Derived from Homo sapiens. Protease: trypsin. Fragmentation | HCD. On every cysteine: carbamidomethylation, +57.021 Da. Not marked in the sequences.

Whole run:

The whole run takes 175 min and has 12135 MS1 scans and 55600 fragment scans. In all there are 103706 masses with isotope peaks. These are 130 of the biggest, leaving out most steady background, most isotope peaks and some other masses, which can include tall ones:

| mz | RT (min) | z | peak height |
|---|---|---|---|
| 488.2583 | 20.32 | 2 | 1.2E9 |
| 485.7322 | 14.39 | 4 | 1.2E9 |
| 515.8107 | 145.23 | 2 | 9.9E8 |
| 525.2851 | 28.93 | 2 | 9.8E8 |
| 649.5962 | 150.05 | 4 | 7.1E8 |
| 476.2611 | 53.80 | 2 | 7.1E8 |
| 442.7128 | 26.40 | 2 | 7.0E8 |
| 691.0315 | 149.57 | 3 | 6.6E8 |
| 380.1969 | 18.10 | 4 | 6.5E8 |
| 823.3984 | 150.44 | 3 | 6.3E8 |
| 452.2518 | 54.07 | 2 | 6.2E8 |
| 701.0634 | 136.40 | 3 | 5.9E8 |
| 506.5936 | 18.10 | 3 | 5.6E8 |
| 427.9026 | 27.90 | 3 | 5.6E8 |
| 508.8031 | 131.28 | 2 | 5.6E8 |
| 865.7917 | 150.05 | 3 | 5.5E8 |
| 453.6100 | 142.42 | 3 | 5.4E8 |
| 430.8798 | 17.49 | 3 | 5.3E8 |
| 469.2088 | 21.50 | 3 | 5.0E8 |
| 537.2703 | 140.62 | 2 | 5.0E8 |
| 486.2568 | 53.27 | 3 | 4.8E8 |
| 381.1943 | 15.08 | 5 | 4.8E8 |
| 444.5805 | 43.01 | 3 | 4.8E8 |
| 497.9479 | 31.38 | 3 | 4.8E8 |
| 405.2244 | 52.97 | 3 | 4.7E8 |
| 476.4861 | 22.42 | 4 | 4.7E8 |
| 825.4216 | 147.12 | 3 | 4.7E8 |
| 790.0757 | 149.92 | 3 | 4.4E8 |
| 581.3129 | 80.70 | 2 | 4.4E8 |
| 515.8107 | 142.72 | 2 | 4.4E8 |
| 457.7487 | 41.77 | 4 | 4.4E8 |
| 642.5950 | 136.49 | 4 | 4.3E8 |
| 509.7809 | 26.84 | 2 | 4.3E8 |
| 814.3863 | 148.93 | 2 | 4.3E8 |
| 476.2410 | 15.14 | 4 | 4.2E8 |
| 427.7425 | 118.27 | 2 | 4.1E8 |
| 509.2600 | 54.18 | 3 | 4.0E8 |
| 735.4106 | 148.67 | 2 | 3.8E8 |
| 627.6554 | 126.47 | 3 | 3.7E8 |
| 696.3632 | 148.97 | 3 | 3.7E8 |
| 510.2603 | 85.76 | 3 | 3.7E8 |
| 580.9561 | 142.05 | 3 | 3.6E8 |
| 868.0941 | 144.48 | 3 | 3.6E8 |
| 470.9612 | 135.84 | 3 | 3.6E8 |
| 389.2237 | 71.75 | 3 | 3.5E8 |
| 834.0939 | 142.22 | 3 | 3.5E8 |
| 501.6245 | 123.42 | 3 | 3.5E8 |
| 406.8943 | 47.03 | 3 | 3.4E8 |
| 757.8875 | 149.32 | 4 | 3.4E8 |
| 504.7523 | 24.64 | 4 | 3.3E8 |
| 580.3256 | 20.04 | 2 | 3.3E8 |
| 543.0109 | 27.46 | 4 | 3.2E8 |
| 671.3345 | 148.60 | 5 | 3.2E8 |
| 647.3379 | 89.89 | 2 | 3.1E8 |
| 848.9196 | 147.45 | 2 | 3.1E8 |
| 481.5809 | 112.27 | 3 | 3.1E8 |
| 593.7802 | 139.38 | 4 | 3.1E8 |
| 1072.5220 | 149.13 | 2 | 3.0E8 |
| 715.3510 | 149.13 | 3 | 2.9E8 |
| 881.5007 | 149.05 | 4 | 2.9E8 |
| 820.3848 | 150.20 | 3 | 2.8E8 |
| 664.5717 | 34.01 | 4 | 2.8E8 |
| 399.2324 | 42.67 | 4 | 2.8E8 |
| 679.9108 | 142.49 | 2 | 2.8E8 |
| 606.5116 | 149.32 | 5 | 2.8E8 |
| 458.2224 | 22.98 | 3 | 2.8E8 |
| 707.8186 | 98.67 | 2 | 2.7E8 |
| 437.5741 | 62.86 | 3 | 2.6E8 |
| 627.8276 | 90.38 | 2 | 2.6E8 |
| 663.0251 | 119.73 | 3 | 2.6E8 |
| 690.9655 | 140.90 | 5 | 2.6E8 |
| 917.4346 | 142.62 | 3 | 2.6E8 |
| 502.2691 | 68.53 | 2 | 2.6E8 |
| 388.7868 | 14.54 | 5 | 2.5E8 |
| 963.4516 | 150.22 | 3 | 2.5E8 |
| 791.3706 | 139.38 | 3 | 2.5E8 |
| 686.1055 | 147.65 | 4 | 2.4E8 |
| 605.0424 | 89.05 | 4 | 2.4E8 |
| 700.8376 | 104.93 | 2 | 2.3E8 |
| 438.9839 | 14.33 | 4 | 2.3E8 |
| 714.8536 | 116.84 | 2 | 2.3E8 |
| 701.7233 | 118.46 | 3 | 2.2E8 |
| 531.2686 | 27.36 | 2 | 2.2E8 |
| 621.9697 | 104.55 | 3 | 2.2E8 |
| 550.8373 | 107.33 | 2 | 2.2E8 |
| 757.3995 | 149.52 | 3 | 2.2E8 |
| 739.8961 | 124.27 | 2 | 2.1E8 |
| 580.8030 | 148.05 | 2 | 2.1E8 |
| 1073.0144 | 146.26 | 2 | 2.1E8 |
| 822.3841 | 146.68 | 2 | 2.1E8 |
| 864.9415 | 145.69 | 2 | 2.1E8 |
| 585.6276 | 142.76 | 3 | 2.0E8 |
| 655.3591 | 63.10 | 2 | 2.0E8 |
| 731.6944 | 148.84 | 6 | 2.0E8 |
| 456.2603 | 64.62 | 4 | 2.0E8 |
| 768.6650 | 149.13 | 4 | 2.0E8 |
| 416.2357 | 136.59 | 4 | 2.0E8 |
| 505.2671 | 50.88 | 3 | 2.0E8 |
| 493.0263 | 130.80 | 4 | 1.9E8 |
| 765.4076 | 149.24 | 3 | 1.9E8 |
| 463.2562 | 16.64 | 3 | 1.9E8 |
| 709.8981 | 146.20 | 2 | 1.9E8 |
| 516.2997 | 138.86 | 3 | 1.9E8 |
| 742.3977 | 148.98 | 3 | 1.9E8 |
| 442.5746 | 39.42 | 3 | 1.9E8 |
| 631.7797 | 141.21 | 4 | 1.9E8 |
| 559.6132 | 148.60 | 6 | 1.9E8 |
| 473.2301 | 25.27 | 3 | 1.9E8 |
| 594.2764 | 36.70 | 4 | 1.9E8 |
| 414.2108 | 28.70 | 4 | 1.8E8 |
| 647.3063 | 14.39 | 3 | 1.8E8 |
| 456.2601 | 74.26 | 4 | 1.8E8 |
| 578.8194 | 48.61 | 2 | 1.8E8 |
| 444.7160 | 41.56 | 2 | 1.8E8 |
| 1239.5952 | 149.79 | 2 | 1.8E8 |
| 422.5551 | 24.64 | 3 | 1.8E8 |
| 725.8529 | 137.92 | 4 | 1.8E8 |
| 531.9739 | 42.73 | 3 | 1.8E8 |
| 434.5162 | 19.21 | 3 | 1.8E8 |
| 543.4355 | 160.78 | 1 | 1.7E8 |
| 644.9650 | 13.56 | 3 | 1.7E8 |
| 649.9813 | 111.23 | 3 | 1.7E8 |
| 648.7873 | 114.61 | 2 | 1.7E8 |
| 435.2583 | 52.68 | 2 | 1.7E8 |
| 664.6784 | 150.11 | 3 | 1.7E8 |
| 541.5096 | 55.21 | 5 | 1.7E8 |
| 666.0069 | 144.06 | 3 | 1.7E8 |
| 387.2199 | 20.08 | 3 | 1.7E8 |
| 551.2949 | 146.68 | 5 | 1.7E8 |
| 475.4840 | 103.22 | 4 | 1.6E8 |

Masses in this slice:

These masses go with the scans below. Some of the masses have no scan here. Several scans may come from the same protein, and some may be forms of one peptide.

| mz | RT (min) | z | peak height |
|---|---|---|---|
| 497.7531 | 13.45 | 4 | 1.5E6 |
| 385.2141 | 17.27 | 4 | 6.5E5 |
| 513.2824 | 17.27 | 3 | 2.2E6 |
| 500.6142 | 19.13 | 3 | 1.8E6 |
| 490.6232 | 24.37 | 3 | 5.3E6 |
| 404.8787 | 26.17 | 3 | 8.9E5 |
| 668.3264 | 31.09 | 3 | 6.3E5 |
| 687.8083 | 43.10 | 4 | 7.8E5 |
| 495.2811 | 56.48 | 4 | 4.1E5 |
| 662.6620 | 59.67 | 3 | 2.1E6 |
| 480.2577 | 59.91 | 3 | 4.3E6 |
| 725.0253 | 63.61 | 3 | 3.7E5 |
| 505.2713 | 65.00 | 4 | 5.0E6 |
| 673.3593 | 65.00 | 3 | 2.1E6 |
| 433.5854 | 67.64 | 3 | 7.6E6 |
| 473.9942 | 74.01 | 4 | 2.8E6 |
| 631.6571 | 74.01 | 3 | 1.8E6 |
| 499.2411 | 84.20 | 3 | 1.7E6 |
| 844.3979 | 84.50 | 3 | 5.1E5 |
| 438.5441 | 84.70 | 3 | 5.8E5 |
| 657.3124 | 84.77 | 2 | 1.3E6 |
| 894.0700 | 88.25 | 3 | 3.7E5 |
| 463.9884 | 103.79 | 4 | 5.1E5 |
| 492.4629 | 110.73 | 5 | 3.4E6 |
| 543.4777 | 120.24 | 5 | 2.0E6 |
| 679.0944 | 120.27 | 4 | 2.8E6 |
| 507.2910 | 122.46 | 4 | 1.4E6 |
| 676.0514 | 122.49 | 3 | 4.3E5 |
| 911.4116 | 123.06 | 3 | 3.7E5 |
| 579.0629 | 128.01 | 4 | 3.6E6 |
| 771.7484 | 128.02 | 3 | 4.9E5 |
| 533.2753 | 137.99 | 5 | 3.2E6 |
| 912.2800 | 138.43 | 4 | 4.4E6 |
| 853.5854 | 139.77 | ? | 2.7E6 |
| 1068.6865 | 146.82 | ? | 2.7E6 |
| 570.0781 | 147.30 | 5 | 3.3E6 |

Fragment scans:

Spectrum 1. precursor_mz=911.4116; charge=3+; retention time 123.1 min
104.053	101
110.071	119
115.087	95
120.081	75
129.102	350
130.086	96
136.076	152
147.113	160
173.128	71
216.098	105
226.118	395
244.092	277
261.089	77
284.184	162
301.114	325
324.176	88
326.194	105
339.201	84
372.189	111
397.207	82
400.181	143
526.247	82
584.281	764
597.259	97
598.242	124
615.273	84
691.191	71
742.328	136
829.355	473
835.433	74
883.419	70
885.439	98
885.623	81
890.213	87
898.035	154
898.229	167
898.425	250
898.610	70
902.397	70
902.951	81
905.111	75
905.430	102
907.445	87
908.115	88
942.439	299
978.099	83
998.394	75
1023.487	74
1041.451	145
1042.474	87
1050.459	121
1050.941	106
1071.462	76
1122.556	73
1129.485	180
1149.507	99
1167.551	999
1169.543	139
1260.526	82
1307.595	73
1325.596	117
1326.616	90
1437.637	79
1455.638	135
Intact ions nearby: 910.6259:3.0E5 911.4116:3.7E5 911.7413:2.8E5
Marked peaks:
- y1, 147.113
- y3, 397.207
- y4, 526.247
- y6, 742.328
- y7, 829.355
- y8, 942.439
- y10, 1167.551
- y10^2, 584.281
- b2, 244.092
- b3, 301.114
- b4, 400.181
- b7, 615.273
- b12, 1129.485
- y1-H2O, 129.102
- y1-NH3, 130.086
- y13-NH3, 1437.637
- b7-H2O, 597.259
- b7-NH3, 598.242
- b11-H2O, 998.394
- a2, 216.098
- a4, 372.189
- int. PQ, 226.118
- int. PQI, 339.201
- Imm-M, 104.053
- Imm-Y, 136.076
Interpretation: NEGVAGSPCGSLM[Oxidation]EGTPQISSEESYK picked at isotope +2, probability 90%
Source protein: Ankyrin-2 (ANK2, Q01484)

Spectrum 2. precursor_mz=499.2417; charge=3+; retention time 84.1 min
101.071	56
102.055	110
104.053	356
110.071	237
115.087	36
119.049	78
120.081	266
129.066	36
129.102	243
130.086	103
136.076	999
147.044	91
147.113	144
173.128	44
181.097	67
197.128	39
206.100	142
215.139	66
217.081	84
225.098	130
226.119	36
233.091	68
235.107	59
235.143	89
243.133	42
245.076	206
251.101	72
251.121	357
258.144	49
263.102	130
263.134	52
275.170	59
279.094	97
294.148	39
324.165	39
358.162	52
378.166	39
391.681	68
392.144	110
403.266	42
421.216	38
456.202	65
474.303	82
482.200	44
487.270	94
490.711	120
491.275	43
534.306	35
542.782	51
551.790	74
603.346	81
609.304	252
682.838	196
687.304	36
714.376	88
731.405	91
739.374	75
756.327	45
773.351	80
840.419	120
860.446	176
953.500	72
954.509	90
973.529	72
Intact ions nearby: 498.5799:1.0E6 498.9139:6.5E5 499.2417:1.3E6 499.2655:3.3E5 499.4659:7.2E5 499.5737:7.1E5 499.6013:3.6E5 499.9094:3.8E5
Marked peaks:
- y1, 147.113
- y2, 275.170
- y3, 403.266
- y4, 474.303
- y5, 603.346
- y6, 731.405
- y7, 860.446
- y8, 973.529
- y8^2, 487.270
- y9^2, 551.790
- y10^2, 609.304
- y11^2, 682.838
- y1-H2O, 129.102
- y1-NH3, 130.086
- y2-NH3, 258.144
- y6-NH3, 714.376
- y9-H2O^2, 542.782
- a2, 251.121
- int. DEL, 358.162
- int. FDE, 392.144
- Imm-Q, 101.071
- Imm-E, 102.055
- Imm-M, 104.053
- Imm-F, 120.081
Interpretation: MFDELEQEAKQK, probability 99%
Source protein: Ankyrin-2 (ANK2, Q01484)

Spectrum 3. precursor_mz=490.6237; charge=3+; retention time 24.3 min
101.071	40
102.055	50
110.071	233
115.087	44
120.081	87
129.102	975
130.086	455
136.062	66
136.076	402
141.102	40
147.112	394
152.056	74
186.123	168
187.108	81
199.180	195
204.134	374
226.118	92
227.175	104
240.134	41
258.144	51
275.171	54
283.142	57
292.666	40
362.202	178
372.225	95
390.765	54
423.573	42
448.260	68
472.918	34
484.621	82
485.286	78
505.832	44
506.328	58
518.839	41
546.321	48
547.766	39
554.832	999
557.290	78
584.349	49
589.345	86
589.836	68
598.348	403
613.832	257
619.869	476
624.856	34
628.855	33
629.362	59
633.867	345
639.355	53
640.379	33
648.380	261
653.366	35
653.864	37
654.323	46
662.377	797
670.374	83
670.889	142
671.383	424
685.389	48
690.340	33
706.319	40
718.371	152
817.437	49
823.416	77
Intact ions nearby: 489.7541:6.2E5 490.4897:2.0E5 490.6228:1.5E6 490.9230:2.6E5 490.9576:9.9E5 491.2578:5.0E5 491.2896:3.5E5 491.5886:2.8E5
Marked peaks:
- y1, 147.112
- y2, 204.134
- y3, 275.171
- y4, 362.202
- y8, 690.340
- b2, 227.175
- b6^2, 390.765
- b10^2, 554.832
- b11^2, 598.348
- b12^2, 633.867
- b13^2, 662.377
- y1-H2O, 129.102
- y1-NH3, 130.086
- y2-H2O, 186.123
- y2-NH3, 187.108
- y3-NH3, 258.144
- y11-NH3^2, 557.290
- y12-NH3^2, 613.832
- y13-NH3^2, 670.374
- b10-NH3^2, 546.321
- b11-H2O^2, 589.345
- b11-NH3^2, 589.836
- b12-H2O^2, 624.856
- b13-H2O^2, 653.366
- b13-NH3^2, 653.864
- a2, 199.180
- prec-H2O^3, 484.621
- Imm-Q, 101.071
Interpretation: LLLQRRAAADSAGK, probability 90%
Source protein: Ankyrin-2 (ANK2, Q01484)

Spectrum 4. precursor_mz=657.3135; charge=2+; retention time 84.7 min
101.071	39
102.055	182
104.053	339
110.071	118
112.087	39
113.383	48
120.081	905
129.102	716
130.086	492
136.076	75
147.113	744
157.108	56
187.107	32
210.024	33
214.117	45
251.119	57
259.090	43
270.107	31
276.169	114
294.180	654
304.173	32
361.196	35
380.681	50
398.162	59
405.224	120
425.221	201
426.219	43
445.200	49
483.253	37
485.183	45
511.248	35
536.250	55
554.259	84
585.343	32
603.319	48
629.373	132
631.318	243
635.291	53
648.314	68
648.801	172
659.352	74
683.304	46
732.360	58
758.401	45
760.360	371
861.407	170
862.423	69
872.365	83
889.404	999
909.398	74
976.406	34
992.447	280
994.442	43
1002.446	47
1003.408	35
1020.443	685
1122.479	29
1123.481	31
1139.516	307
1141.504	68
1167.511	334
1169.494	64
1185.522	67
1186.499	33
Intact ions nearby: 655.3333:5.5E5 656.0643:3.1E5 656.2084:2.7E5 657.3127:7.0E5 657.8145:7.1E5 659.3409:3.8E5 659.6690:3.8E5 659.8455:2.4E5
Marked peaks:
- y1, 147.113
- y2, 294.180
- y3, 425.221
- y4, 554.259
- y5, 683.304
- y7, 909.398
- b2, 304.173
- b3, 405.224
- b5, 631.318
- b6, 760.360
- b6^2, 380.681
- b7, 889.404
- b7^2, 445.200
- b8, 1020.443
- b9, 1167.511
- y1-H2O, 129.102
- y1-NH3, 130.086
- y2-H2O, 276.169
- y4-H2O, 536.250
- y6-NH3^2, 398.162
- b8-NH3, 1003.408
- a5, 603.319
- a7, 861.407
- a8, 992.447
- a9, 1139.516
- prec-NH3^2, 648.801
- int. EE, 259.090
- Imm-E, 102.055
- Imm-M, 104.053
- Imm-R-NH3, 112.087
- Imm-F, 120.081
Interpretation: RFTPEEEMFK, probability 99%
Source protein: Ankyrin-2 (ANK2, Q01484)

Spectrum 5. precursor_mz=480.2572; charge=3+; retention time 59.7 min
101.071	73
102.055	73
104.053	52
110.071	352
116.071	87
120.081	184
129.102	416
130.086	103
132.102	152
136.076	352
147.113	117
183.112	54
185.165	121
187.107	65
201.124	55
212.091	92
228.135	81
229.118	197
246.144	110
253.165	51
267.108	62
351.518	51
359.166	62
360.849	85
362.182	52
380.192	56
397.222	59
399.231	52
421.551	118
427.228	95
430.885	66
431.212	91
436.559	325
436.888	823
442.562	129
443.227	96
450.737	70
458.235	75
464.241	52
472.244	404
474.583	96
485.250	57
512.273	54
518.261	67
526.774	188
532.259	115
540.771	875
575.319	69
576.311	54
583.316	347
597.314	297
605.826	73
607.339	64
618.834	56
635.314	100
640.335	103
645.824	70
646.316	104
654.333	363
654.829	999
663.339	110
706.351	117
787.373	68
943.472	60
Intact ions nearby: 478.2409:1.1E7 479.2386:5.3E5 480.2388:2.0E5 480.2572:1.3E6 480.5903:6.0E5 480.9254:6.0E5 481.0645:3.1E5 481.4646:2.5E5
Marked peaks:
- y1, 132.102
- y2, 246.144
- y10^2, 663.339
- y10^3, 442.562
- b3, 399.231
- b6, 787.373
- b7, 943.472
- b7^2, 472.244
- b8^2, 540.771
- b9^2, 597.314
- b10^2, 654.333
- y2-H2O, 228.135
- y2-NH3, 229.118
- y10-NH3^2, 654.829
- b2-NH3, 253.165
- b8-NH3^2, 532.259
- b10-NH3^2, 645.824
- prec-NH3^3, 474.583
- Imm-Q, 101.071
- Imm-E, 102.055
- Imm-M, 104.053
- Imm-H, 110.071
Interpretation: LREQMERHLNL, probability 99%
Source protein: Medium-chain acyl-CoA ligase ACSF2, mitochondrial (ACSF2, Q96CM8)

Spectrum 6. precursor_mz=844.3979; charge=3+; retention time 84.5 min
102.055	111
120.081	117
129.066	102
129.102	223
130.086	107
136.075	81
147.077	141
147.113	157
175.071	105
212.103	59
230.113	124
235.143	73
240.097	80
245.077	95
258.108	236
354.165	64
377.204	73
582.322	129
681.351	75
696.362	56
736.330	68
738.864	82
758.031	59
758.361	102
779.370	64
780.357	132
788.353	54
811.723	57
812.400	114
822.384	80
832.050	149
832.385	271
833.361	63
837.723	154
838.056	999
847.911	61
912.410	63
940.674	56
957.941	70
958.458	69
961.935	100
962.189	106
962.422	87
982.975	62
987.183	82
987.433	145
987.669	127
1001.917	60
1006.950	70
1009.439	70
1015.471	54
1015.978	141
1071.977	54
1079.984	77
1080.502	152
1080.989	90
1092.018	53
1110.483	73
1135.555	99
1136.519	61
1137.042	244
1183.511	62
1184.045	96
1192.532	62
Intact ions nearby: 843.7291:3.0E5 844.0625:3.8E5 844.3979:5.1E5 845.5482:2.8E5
Marked peaks:
- y1, 147.113
- y3, 377.204
- y12^2, 779.370
- y15^2, 957.941
- y16^2, 1015.471
- y17^2, 1079.984
- y18^2, 1136.519
- b2, 258.108
- y1-H2O, 129.102
- y1-NH3, 130.086
- y16-NH3^2, 1006.950
- y19-NH3^2, 1192.532
- b2-H2O, 240.097
- b3-NH3, 354.165
- b19-NH3^2, 1183.511
- a2, 230.113
- prec-H2O^3, 837.723
- prec-NH3^3, 838.056
- Imm-E, 102.055
- Imm-F, 120.081
- Imm-Y, 136.075
- y16^2 iso1, 1015.978
Interpretation: QELEDNDKYQQFRLSEETEK picked at isotope +2, probability 90%
Source protein: Ankyrin-2 (ANK2, Q01484)

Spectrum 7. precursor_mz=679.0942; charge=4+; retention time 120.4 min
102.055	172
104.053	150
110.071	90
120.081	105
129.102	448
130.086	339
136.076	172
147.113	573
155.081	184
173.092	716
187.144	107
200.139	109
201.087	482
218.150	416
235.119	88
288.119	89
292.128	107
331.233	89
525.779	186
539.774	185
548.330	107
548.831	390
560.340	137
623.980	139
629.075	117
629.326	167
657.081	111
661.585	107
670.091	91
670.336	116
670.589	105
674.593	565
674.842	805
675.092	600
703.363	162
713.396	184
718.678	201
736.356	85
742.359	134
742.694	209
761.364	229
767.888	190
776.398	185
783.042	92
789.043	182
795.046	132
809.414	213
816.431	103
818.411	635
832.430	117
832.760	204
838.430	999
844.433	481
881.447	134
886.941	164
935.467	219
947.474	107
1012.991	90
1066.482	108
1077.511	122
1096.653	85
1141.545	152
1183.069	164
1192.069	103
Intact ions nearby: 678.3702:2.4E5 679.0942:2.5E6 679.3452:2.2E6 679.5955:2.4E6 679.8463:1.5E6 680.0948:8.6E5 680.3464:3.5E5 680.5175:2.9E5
Marked peaks:
- y1, 147.113
- y2, 218.150
- y3, 331.233
- y6, 560.340
- y13^2, 703.363
- y14^2, 767.888
- y15^2, 818.411
- y16^2, 886.941
- y17^2, 935.467
- y17^3, 623.980
- y21^3, 776.398
- y22^3, 809.414
- y23^3, 838.430
- y23^4, 629.075
- y24^3, 881.447
- b2, 201.087
- b3, 288.119
- b7, 713.396
- b8, 844.433
- b10^2, 539.774
- b17^2, 947.474
- b18^2, 1012.991
- b19^2, 1077.511
- b19^3, 718.678
- b20^3, 742.359
- b21^2, 1141.545
- b21^3, 761.364
- b22^2, 1192.069
- b22^3, 795.046
- y1-H2O, 129.102
- y1-NH3, 130.086
- y2-H2O, 200.139
- b22-H2O^2, 1183.069
- a2, 173.092
- prec-H2O^4, 674.593
- prec-NH3^4, 674.842
- int. PH, 235.119
- Imm-E, 102.055
- Imm-M, 104.053
- Imm-H, 110.071
- y23^4 iso1, 629.326
- prec-NH3^4 iso1, 675.092
- b20^3 iso1, 742.694
Interpretation: AESVGRIMPHTEARIMNMEAGTLAK, probability 99%
Source protein: Medium-chain acyl-CoA ligase ACSF2, mitochondrial (ACSF2, Q96CM8)

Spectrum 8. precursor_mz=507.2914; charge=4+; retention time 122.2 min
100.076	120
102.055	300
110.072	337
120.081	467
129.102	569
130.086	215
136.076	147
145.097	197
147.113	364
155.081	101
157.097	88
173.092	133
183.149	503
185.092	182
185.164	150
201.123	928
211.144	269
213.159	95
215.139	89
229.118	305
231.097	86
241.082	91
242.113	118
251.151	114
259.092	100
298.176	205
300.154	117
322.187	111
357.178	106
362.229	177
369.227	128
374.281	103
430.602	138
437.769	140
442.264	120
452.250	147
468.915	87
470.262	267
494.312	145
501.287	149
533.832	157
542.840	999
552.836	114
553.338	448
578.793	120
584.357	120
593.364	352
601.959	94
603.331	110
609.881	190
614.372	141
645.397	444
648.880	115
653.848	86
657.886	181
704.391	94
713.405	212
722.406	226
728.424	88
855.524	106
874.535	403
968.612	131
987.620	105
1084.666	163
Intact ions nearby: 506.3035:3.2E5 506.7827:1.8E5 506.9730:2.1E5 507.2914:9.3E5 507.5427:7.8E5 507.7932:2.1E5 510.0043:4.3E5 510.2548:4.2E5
Marked peaks:
- y1, 147.113
- y8, 874.535
- y8^2, 437.769
- y9, 987.620
- y9^2, 494.312
- y10, 1084.666
- y10^2, 542.840
- y10^3, 362.229
- y11^2, 593.364
- y12^2, 657.886
- y13^2, 722.406
- b2, 173.092
- b4, 357.178
- b5, 470.262
- y1-H2O, 129.102
- y1-NH3, 130.086
- y10-H2O^2, 533.832
- y11-H2O^2, 584.357
- y12-H2O^2, 648.880
- y13-H2O^2, 713.405
- b2-H2O, 155.081
- b3-H2O, 242.113
- b5-H2O, 452.250
- a2, 145.097
- a5, 442.264
- int. SPL, 298.176
- Imm-E, 102.055
Interpretation: ATSPLIEETPIGSIKDKVK, probability 99%
Source protein: Ankyrin-2 (ANK2, Q01484)

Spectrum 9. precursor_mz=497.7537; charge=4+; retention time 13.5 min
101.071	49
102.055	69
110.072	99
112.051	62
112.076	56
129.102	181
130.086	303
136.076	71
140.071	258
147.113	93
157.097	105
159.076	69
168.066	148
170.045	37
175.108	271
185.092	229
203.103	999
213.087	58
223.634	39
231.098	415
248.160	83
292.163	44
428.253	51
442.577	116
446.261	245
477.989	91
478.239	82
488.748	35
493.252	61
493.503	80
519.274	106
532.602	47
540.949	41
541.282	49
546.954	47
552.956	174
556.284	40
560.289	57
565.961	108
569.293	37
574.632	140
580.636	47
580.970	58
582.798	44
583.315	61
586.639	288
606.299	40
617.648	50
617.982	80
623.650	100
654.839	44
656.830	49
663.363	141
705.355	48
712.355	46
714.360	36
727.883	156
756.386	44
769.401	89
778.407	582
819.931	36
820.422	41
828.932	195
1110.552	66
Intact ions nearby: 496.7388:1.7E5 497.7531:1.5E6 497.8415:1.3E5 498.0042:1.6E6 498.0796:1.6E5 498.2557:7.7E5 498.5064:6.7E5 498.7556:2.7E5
Marked peaks:
- y1, 147.113
- y2, 248.160
- y3^2, 175.108
- y4, 446.261
- y4^2, 223.634
- y5, 583.315
- y5^2, 292.163
- y6, 712.355
- y11^2, 663.363
- y11^3, 442.577
- y12^2, 727.883
- y13^2, 778.407
- y13^3, 519.274
- y14^2, 828.932
- y14^3, 552.956
- y15^3, 586.639
- b2, 231.098
- y1-H2O, 129.102
- y1-NH3, 130.086
- y4-H2O, 428.253
- y13-H2O^2, 769.401
- y14-H2O^2, 819.931
- y14-NH3^2, 820.422
- b2-H2O, 213.087
- a2, 203.103
- prec-H2O^4, 493.252
- Imm-E, 102.055
- Imm-H, 110.072
- prec-H2O^4 iso1, 493.503
Interpretation: TETTTEIRSEKEHPTTK, probability 99%
Source protein: Ankyrin-2 (ANK2, Q01484)

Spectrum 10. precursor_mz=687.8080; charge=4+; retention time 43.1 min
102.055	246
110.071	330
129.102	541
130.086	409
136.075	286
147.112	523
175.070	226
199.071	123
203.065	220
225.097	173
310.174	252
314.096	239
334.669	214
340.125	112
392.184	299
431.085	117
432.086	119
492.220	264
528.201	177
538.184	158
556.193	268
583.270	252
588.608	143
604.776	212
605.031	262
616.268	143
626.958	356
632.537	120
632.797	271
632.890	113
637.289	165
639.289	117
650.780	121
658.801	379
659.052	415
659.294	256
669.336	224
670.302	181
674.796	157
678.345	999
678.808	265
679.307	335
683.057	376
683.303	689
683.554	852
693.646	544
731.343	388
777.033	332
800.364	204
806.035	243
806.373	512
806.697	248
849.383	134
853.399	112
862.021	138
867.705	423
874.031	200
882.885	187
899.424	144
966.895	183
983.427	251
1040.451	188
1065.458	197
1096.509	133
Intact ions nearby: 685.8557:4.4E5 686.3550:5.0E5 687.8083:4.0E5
Marked peaks:
- y1, 147.112
- y5^2, 334.669
- y6^2, 392.184
- y8, 983.427
- y8^2, 492.220
- y11^2, 650.780
- y15^3, 588.608
- y16^3, 626.958
- y18^3, 693.646
- y19^2, 1096.509
- y19^3, 731.343
- y20^3, 777.033
- y21^3, 806.035
- y21^4, 604.776
- y23^4, 658.801
- b2, 203.065
- b5, 556.193
- b11^2, 639.289
- b12^2, 674.796
- b16^2, 882.885
- b19^2, 1040.451
- b23^3, 867.705
- y1-H2O, 129.102
- y1-NH3, 130.086
- b3-H2O, 314.096
- b5-H2O, 538.184
- a2, 175.070
- a5, 528.201
- prec-H2O^4, 683.057
- prec-NH3^4, 683.303
- int. SH, 225.097
- Imm-E, 102.055
- Imm-H, 110.071
- Imm-Y, 136.075
- y21^4 iso1, 605.031
- y23^4 iso1, 659.052
- prec-NH3^4 iso1, 683.554
- y21^3 iso1, 806.373
Interpretation: DSESHLAEDRHAVSTEAEDRSYDK picked at isotope +1, probability 99%
Source protein: Ankyrin-2 (ANK2, Q01484)

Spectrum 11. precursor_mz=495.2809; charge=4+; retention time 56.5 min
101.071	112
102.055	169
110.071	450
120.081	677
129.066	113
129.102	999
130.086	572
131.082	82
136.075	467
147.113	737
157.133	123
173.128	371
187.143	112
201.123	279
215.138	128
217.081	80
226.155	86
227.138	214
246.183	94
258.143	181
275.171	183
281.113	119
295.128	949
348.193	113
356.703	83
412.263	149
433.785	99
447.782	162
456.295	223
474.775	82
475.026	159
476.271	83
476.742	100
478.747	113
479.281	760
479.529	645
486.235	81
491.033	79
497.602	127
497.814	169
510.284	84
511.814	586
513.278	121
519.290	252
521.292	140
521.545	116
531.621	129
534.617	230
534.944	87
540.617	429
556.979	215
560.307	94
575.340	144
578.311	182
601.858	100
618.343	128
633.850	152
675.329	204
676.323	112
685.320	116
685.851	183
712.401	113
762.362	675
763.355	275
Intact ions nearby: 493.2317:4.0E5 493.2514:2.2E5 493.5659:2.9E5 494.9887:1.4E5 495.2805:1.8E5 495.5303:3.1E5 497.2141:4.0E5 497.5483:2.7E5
Marked peaks:
- y1, 147.113
- y2, 246.183
- y5, 575.340
- y6, 712.401
- y6^2, 356.703
- y8^2, 478.747
- b7^2, 412.263
- b8^2, 447.782
- b9^2, 511.814
- b11^2, 633.850
- b13^3, 497.602
- b14^3, 540.617
- b15^3, 578.311
- y1-H2O, 129.102
- y1-NH3, 130.086
- y6-NH3^2, 348.193
- prec-CH4SO^4, 479.281
- prec-NH3^4, 491.033
- Imm-Q, 101.071
- Imm-E, 102.055
- Imm-H, 110.071
- prec-CH4SO^4 iso1, 479.529
Interpretation: RIRVGLQAQPM[Oxidation]HSELVK, probability 99%
Source protein: Ankyrin-2 (ANK2, Q01484)

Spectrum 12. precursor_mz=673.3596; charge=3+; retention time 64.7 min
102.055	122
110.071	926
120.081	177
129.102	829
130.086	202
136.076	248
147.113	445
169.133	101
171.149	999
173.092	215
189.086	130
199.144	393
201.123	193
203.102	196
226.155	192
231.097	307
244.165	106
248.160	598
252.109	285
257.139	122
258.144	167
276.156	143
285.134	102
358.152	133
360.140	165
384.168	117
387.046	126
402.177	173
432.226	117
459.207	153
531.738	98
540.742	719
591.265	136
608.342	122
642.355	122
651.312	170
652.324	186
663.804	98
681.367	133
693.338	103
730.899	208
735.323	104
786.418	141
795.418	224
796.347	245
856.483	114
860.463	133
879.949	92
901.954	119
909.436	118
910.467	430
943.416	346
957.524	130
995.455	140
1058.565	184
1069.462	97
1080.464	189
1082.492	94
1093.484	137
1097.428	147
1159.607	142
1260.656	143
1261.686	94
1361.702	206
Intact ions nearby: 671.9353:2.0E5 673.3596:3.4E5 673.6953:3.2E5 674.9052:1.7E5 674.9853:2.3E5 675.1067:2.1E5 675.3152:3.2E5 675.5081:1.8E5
Marked peaks:
- y1, 147.113
- y5, 642.355
- y7, 856.483
- y8, 957.524
- y9, 1058.565
- y11, 1260.656
- y12, 1361.702
- y12^2, 681.367
- y13^2, 730.899
- y14^2, 795.418
- y16^2, 910.467
- b2, 199.144
- y1-H2O, 129.102
- y1-NH3, 130.086
- y14-H2O^2, 786.418
- y16-NH3^2, 901.954
- a2, 171.149
- int. TEE, 360.140
- int. VTEE, 459.207
- Imm-E, 102.055
- Imm-H, 110.071
Interpretation: VVTEEVTTTTTTITEKHK, probability 99%
Source protein: Ankyrin-2 (ANK2, Q01484)

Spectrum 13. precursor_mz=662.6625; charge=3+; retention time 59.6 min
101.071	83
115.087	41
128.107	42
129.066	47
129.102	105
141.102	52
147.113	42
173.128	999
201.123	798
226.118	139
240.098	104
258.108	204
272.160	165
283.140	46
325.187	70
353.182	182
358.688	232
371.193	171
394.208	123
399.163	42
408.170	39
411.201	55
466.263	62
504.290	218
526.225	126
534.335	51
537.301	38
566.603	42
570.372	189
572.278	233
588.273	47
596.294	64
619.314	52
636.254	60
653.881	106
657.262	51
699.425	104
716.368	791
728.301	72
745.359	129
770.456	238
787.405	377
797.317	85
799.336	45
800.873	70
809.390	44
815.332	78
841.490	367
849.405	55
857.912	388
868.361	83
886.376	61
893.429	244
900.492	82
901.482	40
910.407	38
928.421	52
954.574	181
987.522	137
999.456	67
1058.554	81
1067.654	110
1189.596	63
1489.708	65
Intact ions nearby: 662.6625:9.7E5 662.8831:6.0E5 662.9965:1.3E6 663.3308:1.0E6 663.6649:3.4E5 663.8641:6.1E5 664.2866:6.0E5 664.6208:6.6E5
Marked peaks:
- y1, 147.113
- y4, 504.290
- y5, 619.314
- y6, 716.368
- y6^2, 358.688
- y7, 787.405
- y7^2, 394.208
- y8, 900.492
- y9, 987.522
- y10, 1058.554
- y11, 1189.596
- y14, 1489.708
- y14^2, 745.359
- y15^2, 809.390
- y16^2, 857.912
- y16^3, 572.278
- y17^2, 893.429
- b2, 201.123
- b3, 272.160
- b9, 928.421
- b10, 999.456
- y1-H2O, 129.102
- y15-NH3^2, 800.873
- y16-NH3^2, 849.405
- b9-H2O, 910.407
- a2, 173.128
- int. PQ, 226.118
- int. PQG, 283.140
- int. PQGQ, 411.201
- int. PQGQD, 526.225
- int. PQGQDM, 657.262
- Imm-Q, 101.071
Interpretation: TVAPQGQDMASIAPDNRSK, probability 99%
Source protein: Ankyrin-2 (ANK2, Q01484)
Further peaks fit a co-eluting peptide: EQLLAAEPVRAK [z=2] - b2 258.108, b3 371.193, y5 570.372, y7 770.456, y8 841.490, y9 954.574, y10 1067.654

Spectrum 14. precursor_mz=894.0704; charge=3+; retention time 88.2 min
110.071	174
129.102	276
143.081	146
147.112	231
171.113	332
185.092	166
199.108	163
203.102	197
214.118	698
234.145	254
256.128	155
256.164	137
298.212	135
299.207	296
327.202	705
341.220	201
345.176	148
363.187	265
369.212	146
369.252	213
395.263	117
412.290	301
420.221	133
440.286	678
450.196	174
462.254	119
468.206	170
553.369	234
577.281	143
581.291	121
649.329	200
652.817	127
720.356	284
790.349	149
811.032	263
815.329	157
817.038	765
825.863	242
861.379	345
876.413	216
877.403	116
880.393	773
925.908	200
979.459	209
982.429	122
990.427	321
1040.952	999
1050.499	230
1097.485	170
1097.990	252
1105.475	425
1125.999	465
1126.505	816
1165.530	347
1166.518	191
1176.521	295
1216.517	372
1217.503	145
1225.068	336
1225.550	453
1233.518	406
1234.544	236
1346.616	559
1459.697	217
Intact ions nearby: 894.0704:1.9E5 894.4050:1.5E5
Marked peaks:
- y1, 147.112
- y12^2, 652.817
- y14^2, 790.349
- y15^2, 825.863
- y16^2, 861.379
- y17^2, 925.908
- y18^2, 990.427
- y19^2, 1040.952
- y20^2, 1097.485
- y21^2, 1125.999
- y22^2, 1176.521
- y23^2, 1225.068
- y23^3, 817.038
- y1-H2O, 129.102
- b5-H2O, 468.206
- b6-H2O, 581.291
- a2, 203.102
- int. PTG, 256.128
- int. PTGL, 369.212
- Imm-H, 110.071
- y20^2 iso1, 1097.990
- y21^2 iso1, 1126.505
Interpretation: ETPTGLTEEAACDEGQRTFGSSAHK picked at isotope +1, probability 99%
Source protein: Ankyrin-2 (ANK2, Q01484)

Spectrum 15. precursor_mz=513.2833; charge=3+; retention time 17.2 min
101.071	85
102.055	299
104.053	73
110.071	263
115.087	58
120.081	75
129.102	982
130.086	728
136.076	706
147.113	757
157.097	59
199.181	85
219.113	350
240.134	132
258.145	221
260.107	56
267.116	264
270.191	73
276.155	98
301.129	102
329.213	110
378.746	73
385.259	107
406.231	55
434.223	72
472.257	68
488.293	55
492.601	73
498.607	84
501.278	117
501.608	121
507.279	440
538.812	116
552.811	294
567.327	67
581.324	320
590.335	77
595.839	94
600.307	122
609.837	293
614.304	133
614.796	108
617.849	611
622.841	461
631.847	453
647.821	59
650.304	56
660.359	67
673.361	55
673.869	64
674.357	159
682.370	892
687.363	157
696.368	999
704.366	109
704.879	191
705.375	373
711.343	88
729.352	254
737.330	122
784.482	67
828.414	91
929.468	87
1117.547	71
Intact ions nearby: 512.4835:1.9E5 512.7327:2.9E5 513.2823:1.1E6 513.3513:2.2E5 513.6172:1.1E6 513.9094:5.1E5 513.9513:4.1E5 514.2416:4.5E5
Marked peaks:
- y1, 147.113
- y2, 276.155
- y4, 434.223
- y6, 650.304
- y7, 737.330
- b4^2, 270.191
- b8^2, 488.293
- b9^2, 552.811
- b10^2, 581.324
- b11^2, 631.847
- b12^2, 696.368
- y1-H2O, 129.102
- y1-NH3, 130.086
- y2-H2O, 258.145
- y11-NH3^2, 647.821
- y12-NH3^2, 704.366
- b6-NH3, 784.482
- b11-H2O^2, 622.841
- b12-H2O^2, 687.363
- a2, 199.181
- prec-H2O^3, 507.279
- Imm-E, 102.055
- Imm-Y, 136.076
Interpretation: IIRRYVSSEGTEK, probability 99%
Source protein: Ankyrin-2 (ANK2, Q01484)

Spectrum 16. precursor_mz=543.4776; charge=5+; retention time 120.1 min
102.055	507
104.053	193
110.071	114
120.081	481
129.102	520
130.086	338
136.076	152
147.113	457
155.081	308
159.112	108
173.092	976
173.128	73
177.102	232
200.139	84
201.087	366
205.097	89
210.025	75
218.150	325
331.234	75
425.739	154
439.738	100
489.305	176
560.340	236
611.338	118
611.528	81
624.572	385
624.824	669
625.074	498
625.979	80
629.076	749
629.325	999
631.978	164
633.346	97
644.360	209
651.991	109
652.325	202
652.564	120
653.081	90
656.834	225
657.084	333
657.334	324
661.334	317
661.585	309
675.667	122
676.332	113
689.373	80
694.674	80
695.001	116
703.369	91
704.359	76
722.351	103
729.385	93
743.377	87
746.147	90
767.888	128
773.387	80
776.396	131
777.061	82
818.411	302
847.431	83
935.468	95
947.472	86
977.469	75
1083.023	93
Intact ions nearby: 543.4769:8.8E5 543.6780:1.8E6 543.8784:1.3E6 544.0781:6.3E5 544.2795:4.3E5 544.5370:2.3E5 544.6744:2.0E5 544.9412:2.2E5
Same neutral mass as scan 7, at another charge and at about the same time. Shared peaks include scan 7's y2, y3, y6, y13^2, y14^2, y15^2, y17^2 and y21^3.
Marked peaks:
- y1, 147.113
- y2, 218.150
- y3, 331.234
- y5, 489.305
- y6, 560.340
- y13^2, 703.369
- y14^2, 767.888
- y15^2, 818.411
- y17^2, 935.468
- y21^3, 776.396
- b2, 201.087
- b17^2, 947.472
- b17^3, 631.978
- b18^3, 675.667
- y1-H2O, 129.102
- y1-NH3, 130.086
- y2-H2O, 200.139
- a2, 173.092
- Imm-E, 102.055
- Imm-M, 104.053
- Imm-H, 110.071
Interpretation: AESVGRIMPHTEARIMNMEAGTLAK, probability 99%
Source protein: Medium-chain acyl-CoA ligase ACSF2, mitochondrial (ACSF2, Q96CM8)

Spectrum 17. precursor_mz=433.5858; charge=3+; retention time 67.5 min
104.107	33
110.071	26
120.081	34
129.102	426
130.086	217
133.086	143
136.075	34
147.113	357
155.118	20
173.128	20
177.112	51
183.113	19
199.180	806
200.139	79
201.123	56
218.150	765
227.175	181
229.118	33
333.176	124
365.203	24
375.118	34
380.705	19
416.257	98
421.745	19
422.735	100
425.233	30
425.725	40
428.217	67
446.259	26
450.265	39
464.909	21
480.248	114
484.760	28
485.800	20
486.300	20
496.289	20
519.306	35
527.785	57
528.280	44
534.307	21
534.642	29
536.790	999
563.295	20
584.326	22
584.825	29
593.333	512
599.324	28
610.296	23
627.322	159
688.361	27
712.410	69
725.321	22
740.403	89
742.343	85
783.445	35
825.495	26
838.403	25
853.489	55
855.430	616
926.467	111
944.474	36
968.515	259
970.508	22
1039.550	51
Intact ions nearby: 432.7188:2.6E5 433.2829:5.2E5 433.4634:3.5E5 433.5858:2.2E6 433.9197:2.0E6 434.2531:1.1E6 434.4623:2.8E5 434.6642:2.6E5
Marked peaks:
- y1, 147.113
- y2, 218.150
- y3, 333.176
- y4, 446.259
- y7, 688.361
- y8^2, 422.735
- y9^2, 480.248
- y10^2, 536.790
- y11^2, 593.333
- b2, 227.175
- b8, 853.489
- y1-H2O, 129.102
- y1-NH3, 130.086
- y2-H2O, 200.139
- y2-NH3, 201.123
- y10-H2O^2, 527.785
- y10-NH3^2, 528.280
- y11-H2O^2, 584.326
- y11-NH3^2, 584.825
- a2, 199.180
- a8, 825.495
- int. LD, 229.118
- int. QIDA, 428.217
Interpretation: LLLDRGGQIDAK, probability 99%
Source protein: Ankyrin-2 (ANK2, Q01484)

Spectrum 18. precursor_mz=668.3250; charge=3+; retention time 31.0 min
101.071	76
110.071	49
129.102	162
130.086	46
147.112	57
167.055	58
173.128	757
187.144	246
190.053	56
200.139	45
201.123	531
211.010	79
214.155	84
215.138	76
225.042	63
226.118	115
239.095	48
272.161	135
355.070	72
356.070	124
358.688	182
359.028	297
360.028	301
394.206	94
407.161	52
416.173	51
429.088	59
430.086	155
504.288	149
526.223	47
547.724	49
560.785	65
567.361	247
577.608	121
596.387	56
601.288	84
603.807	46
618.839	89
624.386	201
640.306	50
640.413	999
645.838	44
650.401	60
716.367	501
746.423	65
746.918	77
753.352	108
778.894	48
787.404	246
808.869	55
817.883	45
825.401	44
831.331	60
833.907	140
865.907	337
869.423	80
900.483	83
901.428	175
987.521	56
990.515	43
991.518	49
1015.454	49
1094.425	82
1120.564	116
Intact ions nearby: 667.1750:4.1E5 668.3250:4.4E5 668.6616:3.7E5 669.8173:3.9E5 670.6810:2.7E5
Marked peaks:
- y1, 147.112
- y4, 504.288
- y6, 716.367
- y6^2, 358.688
- y7, 787.404
- y7^2, 394.206
- y8, 900.483
- y9, 987.521
- y14^2, 753.352
- y16^2, 865.907
- y16^3, 577.608
- y17^2, 901.428
- y17^3, 601.288
- b2, 201.123
- b3, 272.161
- b10, 1015.454
- y1-H2O, 129.102
- y1-NH3, 130.086
- y15-NH3^2, 808.869
- y16-CH4SO^2, 833.907
- y17-CH4SO^2, 869.423
- a2, 173.128
- int. PQ, 226.118
- int. PQGQD, 526.223
- Imm-Q, 101.071
Interpretation: TVAPQGQDM[Oxidation]ASIAPDNRSK picked at isotope +1, probability 98%
Source protein: Ankyrin-2 (ANK2, Q01484)

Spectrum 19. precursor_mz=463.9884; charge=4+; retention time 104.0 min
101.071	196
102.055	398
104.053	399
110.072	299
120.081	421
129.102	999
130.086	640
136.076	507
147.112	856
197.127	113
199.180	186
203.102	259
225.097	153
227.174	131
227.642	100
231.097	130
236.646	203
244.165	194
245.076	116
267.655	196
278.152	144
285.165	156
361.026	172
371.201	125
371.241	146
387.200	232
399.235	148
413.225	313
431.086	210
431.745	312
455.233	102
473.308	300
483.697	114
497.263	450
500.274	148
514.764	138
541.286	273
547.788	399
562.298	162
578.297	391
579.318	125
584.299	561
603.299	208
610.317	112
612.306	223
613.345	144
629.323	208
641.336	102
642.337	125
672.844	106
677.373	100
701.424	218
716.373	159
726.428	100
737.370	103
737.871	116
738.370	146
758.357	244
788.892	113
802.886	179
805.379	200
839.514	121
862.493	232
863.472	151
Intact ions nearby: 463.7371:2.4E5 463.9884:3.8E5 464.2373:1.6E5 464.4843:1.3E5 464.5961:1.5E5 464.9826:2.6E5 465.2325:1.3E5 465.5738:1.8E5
Marked peaks:
- y1, 147.112
- y2, 278.152
- y7, 862.493
- y7^2, 431.745
- y8^2, 497.263
- y9^2, 547.788
- y10^2, 612.306
- y13^3, 541.286
- y14^3, 584.299
- b2, 231.097
- b3, 387.200
- b4, 500.274
- b5, 629.323
- b6, 758.357
- y1-H2O, 129.102
- y1-NH3, 130.086
- y10-H2O^2, 603.299
- a2, 203.102
- int. ERI, 399.235
- Imm-E, 102.055
- Imm-M, 104.053
Interpretation: TERIEETMSVRELMK picked at isotope +1, probability 99%
Source protein: Ankyrin-2 (ANK2, Q01484)

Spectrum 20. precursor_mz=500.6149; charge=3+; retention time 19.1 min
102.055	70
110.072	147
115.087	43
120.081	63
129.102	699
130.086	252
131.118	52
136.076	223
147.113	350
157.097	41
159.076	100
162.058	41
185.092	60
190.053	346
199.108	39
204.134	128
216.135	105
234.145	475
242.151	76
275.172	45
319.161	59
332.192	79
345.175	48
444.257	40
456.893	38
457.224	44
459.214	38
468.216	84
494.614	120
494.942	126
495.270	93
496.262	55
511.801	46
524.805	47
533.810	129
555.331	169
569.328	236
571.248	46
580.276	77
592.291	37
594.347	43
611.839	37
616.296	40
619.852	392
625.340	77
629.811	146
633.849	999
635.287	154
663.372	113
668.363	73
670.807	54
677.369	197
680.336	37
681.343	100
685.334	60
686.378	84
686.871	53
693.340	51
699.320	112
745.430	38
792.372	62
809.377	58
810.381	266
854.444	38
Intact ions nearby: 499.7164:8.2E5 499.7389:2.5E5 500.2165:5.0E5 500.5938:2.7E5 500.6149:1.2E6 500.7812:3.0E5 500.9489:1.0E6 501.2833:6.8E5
Marked peaks:
- y1, 147.113
- y2, 234.145
- y6, 592.291
- y7, 693.340
- b10^2, 533.810
- b11^2, 569.328
- b12^2, 633.849
- b13^2, 677.369
- y1-H2O, 129.102
- y1-NH3, 130.086
- y2-H2O, 216.135
- y3-H2O, 345.175
- b5-NH3, 594.347
- b10-H2O^2, 524.805
- b12-NH3^2, 625.340
- b13-H2O^2, 668.363
- prec-H2O^3, 494.614
- prec-NH3^3, 494.942
- int. TG, 159.076
- Imm-E, 102.055
Interpretation: RGQRLPVTGTAESK, probability 90%
Source protein: Ankyrin-2 (ANK2, Q01484)

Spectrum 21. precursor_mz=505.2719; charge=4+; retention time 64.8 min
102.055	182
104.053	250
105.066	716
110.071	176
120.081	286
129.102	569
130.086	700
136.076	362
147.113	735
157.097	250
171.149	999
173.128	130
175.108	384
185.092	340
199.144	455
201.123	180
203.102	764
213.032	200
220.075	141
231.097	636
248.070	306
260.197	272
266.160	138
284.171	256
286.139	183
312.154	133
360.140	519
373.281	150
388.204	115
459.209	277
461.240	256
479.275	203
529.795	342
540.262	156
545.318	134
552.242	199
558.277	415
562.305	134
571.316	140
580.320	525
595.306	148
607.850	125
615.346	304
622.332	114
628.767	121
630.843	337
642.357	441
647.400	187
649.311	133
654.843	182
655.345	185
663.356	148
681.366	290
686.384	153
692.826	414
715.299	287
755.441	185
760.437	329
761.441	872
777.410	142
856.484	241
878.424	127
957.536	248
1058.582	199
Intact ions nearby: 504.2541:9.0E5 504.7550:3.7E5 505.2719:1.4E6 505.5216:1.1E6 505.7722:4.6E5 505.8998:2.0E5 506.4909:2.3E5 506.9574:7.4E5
Same neutral mass as scan 12, in a different charge state and at about the same time. Shared peaks include scan 12's b2, y1, y5, y7, y8, y9 and y12^2.
Marked peaks:
- y1, 147.113
- y2, 284.171
- y5, 642.357
- y6, 755.441
- y7, 856.484
- y8, 957.536
- y8^2, 479.275
- y9, 1058.582
- y9^2, 529.795
- y10^2, 580.320
- y11^2, 630.843
- y12^2, 681.366
- b2, 199.144
- b5, 558.277
- y1-H2O, 129.102
- y1-NH3, 130.086
- y2-H2O, 266.160
- y10-H2O^2, 571.316
- y11-NH3^2, 622.332
- b5-H2O, 540.262
- a2, 171.149
- int. TEE, 360.140
- int. VTEE, 459.209
- Imm-E, 102.055
- Imm-H, 110.071
Interpretation: VVTEEVTTTTTTITEKHK, probability 99%
Source protein: Ankyrin-2 (ANK2, Q01484)

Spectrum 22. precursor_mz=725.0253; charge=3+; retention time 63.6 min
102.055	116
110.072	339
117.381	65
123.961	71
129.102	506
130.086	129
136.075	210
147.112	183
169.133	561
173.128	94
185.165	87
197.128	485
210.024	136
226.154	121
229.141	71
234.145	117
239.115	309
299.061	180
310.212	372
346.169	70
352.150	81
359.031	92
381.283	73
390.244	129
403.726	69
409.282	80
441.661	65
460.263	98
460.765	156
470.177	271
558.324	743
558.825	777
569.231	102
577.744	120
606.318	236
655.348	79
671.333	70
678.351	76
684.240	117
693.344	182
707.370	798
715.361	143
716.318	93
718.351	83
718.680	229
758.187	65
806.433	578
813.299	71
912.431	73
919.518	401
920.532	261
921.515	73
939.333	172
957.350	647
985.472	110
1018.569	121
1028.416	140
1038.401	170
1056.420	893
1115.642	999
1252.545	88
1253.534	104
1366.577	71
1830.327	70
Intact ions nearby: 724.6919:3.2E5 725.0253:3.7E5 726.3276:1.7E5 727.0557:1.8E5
Marked peaks:
- y1, 147.112
- y3, 390.244
- y5, 606.318
- y6, 707.370
- y7, 806.433
- y7^2, 403.726
- y8, 919.518
- y8^2, 460.263
- y10, 1115.642
- y10^2, 558.324
- b2, 239.115
- b6, 569.231
- b8, 813.299
- b10, 957.350
- b11, 1056.420
- b13, 1252.545
- y1-H2O, 129.102
- y1-NH3, 130.086
- b9-H2O^2, 441.661
- b10-H2O, 939.333
- b10-H2O^2, 470.177
- b11-H2O, 1038.401
- prec-H2O^3, 718.351
- prec-NH3^3, 718.680
- int. VP-CO, 169.133
- int. VP, 197.128
- int. PVL, 310.212
- int. VPVL, 409.282
- Imm-E, 102.055
- Imm-H, 110.072
- y8^2 iso1, 460.765
- y10^2 iso1, 558.825
Interpretation: HTGSGEDESGVPVLVTSESRK picked at isotope +2, probability 99%
Source protein: Ankyrin-2 (ANK2, Q01484)

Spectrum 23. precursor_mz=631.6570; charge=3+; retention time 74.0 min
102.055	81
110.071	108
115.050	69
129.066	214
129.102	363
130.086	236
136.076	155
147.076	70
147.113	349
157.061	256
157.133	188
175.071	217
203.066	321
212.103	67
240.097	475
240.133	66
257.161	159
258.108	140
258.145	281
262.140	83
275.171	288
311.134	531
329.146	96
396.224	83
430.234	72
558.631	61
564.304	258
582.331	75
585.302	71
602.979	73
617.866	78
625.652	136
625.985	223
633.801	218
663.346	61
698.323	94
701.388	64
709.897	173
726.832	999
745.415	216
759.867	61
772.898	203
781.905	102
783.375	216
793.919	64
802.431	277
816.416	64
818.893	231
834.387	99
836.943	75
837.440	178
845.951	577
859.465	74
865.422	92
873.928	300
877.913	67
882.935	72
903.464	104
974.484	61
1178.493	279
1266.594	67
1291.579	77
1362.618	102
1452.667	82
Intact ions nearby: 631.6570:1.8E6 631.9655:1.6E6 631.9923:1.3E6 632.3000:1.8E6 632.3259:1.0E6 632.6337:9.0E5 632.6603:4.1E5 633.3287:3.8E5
Marked peaks:
- y1, 147.113
- y2, 262.140
- y13^2, 709.897
- y14^2, 745.415
- y15^2, 802.431
- y16^2, 845.951
- y16^3, 564.304
- y17^2, 903.464
- b2, 203.066
- b15^2, 759.867
- b16^2, 816.416
- b17^2, 873.928
- y1-H2O, 129.102
- y1-NH3, 130.086
- y13-NH3^2, 701.388
- y15-NH3^2, 793.919
- y16-H2O^2, 836.943
- y16-NH3^2, 837.440
- b17-NH3^2, 865.422
- a2, 175.071
- prec-H2O^3, 625.652
- prec-NH3^3, 625.985
Interpretation: SDSNASFLRAARAGNLDK, probability 90%
Source protein: Ankyrin-2 (ANK2, Q01484)

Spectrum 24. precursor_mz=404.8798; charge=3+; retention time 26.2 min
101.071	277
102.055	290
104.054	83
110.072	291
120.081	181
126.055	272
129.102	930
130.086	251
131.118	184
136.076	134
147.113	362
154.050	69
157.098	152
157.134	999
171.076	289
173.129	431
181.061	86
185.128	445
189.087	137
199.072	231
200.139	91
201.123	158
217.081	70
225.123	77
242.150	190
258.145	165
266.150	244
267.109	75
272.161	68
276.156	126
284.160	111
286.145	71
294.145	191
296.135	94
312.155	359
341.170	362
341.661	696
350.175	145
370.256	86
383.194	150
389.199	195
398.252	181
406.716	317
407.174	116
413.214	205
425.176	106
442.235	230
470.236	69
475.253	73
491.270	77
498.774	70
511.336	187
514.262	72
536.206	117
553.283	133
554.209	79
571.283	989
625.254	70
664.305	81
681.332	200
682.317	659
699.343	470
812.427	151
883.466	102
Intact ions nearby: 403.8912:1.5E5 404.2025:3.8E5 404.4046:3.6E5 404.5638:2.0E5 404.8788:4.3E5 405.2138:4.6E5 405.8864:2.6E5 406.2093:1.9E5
Marked peaks:
- y1, 147.113
- y2, 276.156
- y3, 413.214
- y4, 514.262
- y5, 571.283
- y5^2, 286.145
- y6, 699.343
- y6^2, 350.175
- y7, 812.427
- y7^2, 406.716
- y8, 883.466
- y8^2, 442.235
- y9^2, 498.774
- b2, 217.081
- y1-H2O, 129.102
- y1-NH3, 130.086
- y2-H2O, 258.145
- y6-H2O, 681.332
- y6-NH3, 682.317
- y6-H2O^2, 341.170
- y6-NH3^2, 341.661
- b2-H2O, 199.072
- b3-H2O, 312.155
- b4-H2O, 383.194
- a1, 102.055
- a2, 189.087
- int. LA-CO, 157.134
- int. SL-CO, 173.129
- int. LA, 185.128
- int. SL, 201.123
- int. LQ, 242.150
- int. HE, 267.109
- int. SLA, 272.161
- int. GTH, 296.135
- int. GTHE, 425.176
- Imm-Q, 101.071
- Imm-H, 110.072
Interpretation: ESLALQGTHEK, probability 99%
Source protein: Ankyrin-2 (ANK2, Q01484)

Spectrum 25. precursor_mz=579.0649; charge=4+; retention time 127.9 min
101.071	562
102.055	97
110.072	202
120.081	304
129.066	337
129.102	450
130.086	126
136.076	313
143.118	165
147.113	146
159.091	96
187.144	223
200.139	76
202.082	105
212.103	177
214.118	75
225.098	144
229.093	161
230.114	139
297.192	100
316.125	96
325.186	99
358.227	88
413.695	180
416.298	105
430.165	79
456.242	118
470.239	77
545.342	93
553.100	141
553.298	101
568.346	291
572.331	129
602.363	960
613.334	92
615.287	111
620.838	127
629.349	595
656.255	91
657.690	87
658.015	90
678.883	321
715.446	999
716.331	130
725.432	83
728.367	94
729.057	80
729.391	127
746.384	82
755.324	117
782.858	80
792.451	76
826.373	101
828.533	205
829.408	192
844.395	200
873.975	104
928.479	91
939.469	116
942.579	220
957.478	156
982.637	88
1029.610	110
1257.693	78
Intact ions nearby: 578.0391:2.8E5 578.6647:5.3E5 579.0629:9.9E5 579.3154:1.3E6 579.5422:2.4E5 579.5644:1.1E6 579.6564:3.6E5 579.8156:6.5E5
Marked peaks:
- y1, 147.113
- y3, 416.298
- y4, 545.342
- y5, 602.363
- y6, 715.446
- y6^2, 358.227
- y7, 828.533
- y8, 942.579
- y9, 1029.610
- y10^2, 572.331
- y11, 1257.693
- y11^2, 629.349
- y12^2, 678.883
- y14^2, 792.451
- y15^2, 873.975
- y17^3, 657.690
- y19^3, 729.057
- b2, 129.066
- b3, 230.114
- b8, 844.395
- b9, 957.478
- y1-H2O, 129.102
- y1-NH3, 130.086
- y3-NH3^2, 200.139
- y11-NH3^2, 620.838
- b3-H2O, 212.103
- b4-H2O, 325.186
- b8-H2O^2, 413.695
- b9-H2O, 939.469
- b9-H2O^2, 470.239
- a2, 101.071
- int. NS, 202.082
- int. VN, 214.118
- int. SH, 225.098
- int. NN, 229.093
- int. NNS, 316.125
- int. NNSN, 430.165
- Imm-E, 102.055
- Imm-H, 110.072
- Imm-Y, 136.076
- y19^3 iso1, 729.391
Interpretation: GATLSHYNIVNNSNILGERLK, probability 99%
Source protein: Medium-chain acyl-CoA ligase ACSF2, mitochondrial (ACSF2, Q96CM8)

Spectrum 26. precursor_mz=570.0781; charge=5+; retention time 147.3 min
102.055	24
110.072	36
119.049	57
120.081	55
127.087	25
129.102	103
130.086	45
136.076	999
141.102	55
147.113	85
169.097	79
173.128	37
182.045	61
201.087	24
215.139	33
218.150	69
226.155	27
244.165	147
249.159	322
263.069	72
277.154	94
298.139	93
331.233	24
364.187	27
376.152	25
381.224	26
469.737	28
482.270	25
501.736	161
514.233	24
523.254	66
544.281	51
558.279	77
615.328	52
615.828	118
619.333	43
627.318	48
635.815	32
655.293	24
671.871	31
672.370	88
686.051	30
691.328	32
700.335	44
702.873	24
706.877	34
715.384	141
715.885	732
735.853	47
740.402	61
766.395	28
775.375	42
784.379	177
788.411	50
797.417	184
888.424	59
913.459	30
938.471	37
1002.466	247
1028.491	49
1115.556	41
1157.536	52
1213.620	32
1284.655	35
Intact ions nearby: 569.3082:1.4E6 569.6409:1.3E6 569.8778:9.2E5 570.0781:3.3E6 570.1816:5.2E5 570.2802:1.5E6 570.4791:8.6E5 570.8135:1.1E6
Marked peaks:
- y1, 147.113
- y2, 244.165
- y3, 381.224
- y4, 482.270
- y5, 619.333
- y6, 766.395
- y7, 913.459
- y8, 1028.491
- y9, 1157.536
- y10^2, 635.815
- y11^2, 700.335
- y12^2, 735.853
- y13^2, 784.379
- y13^3, 523.254
- b2, 263.069
- b3, 376.152
- b8, 888.424
- b9, 1002.466
- b9^2, 501.736
- b10, 1115.556
- b10^2, 558.279
- y1-H2O, 129.102
- y1-NH3, 130.086
- y2-H2O, 226.155
- y11-H2O^2, 691.328
- y13-H2O^2, 775.375
- b9-CH4SO, 938.471
- int. PA-CO, 141.102
- int. PA, 169.097
- int. AE, 201.087
- int. IY-CO, 249.159
- int. IY, 277.154
- int. PAE, 298.139
- int. PAELED, 655.293
- Imm-E, 102.055
- Imm-H, 110.072
- Imm-F, 120.081
- Imm-Y, 136.076
Interpretation: DM[Oxidation]IIRGGENIYPAELEDFFHTHPK picked at isotope +1, probability 99%
Source protein: Medium-chain acyl-CoA ligase ACSF2, mitochondrial (ACSF2, Q96CM8)

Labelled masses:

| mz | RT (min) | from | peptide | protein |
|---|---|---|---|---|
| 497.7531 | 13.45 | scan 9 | TETTTEIRSEKEHPTTK | ANK2 |
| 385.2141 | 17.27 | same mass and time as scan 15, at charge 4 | IIRRYVSSEGTEK | ANK2 |
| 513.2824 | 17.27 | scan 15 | IIRRYVSSEGTEK | ANK2 |
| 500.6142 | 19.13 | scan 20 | RGQRLPVTGTAESK | ANK2 |
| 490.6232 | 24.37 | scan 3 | LLLQRRAAADSAGK | ANK2 |
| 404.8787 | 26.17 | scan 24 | ESLALQGTHEK | ANK2 |
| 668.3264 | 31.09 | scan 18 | TVAPQGQDM[Oxidation]ASIAPDNRSK picked at isotope +1 | ANK2 |
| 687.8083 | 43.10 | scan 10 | DSESHLAEDRHAVSTEAEDRSYDK picked at isotope +1 | ANK2 |
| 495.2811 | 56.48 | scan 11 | RIRVGLQAQPM[Oxidation]HSELVK | ANK2 |
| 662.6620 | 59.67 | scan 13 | TVAPQGQDMASIAPDNRSK | ANK2 |
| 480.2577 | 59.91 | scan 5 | LREQMERHLNL | ACSF2 |
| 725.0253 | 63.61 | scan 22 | HTGSGEDESGVPVLVTSESRK picked at isotope +2 | ANK2 |
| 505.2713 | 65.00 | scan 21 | VVTEEVTTTTTTITEKHK | ANK2 |
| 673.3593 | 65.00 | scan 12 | VVTEEVTTTTTTITEKHK | ANK2 |
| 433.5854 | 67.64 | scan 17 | LLLDRGGQIDAK | ANK2 |
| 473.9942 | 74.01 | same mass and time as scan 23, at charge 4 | SDSNASFLRAARAGNLDK | ANK2 |
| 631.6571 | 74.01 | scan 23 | SDSNASFLRAARAGNLDK | ANK2 |
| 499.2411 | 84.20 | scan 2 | MFDELEQEAKQK | ANK2 |
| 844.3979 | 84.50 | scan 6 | QELEDNDKYQQFRLSEETEK picked at isotope +2 | ANK2 |
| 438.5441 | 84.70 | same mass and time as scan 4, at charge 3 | RFTPEEEMFK | ANK2 |
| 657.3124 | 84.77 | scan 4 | RFTPEEEMFK | ANK2 |
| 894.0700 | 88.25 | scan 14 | ETPTGLTEEAACDEGQRTFGSSAHK picked at isotope +1 | ANK2 |
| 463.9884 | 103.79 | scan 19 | TERIEETMSVRELMK picked at isotope +1 | ANK2 |
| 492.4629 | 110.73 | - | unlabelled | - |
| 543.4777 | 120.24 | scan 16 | AESVGRIMPHTEARIMNMEAGTLAK | ACSF2 |
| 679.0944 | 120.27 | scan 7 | AESVGRIMPHTEARIMNMEAGTLAK | ACSF2 |
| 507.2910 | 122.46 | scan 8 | ATSPLIEETPIGSIKDKVK | ANK2 |
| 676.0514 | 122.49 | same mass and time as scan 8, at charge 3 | ATSPLIEETPIGSIKDKVK | ANK2 |
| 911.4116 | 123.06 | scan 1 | NEGVAGSPCGSLM[Oxidation]EGTPQISSEESYK picked at isotope +2 | ANK2 |
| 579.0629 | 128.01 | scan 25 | GATLSHYNIVNNSNILGERLK | ACSF2 |
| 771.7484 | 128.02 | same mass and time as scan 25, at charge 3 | GATLSHYNIVNNSNILGERLK | ACSF2 |
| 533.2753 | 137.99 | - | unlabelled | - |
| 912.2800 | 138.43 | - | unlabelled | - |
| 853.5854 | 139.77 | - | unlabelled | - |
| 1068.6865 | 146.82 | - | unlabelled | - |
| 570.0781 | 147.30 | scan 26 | DM[Oxidation]IIRGGENIYPAELEDFFHTHPK picked at isotope +1 | ACSF2 |

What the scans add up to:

- Scans 1, 2, 3, 4, 6, 8, 9, 10, 11, 12, 13, 14, 15, 17, 18, 19, 20, 21, 22, 23 and 24: 19 peptides of Ankyrin-2 (ANK2, Q01484). These scans cover residues 29-46, 284-295, 581-594, 815-832, 1191-1207, 1753-1771, 1981-1995, 2052-2065, 2142-2161, 2207-2232, 2267-2283, 2338-2362, 2581-2590, 2597-2608, 2639-2659, 2738-2761, 2810-2820, 3371-3389 and 3903-3915 of its 3957 residues.
- Scans 5, 7, 16, 25 and 26: 4 peptides of Medium-chain acyl-CoA ligase ACSF2, mitochondrial (ACSF2, Q96CM8). These scans cover residues 272-292, 430-454, 511-534 and 605-615 of its 615 residues.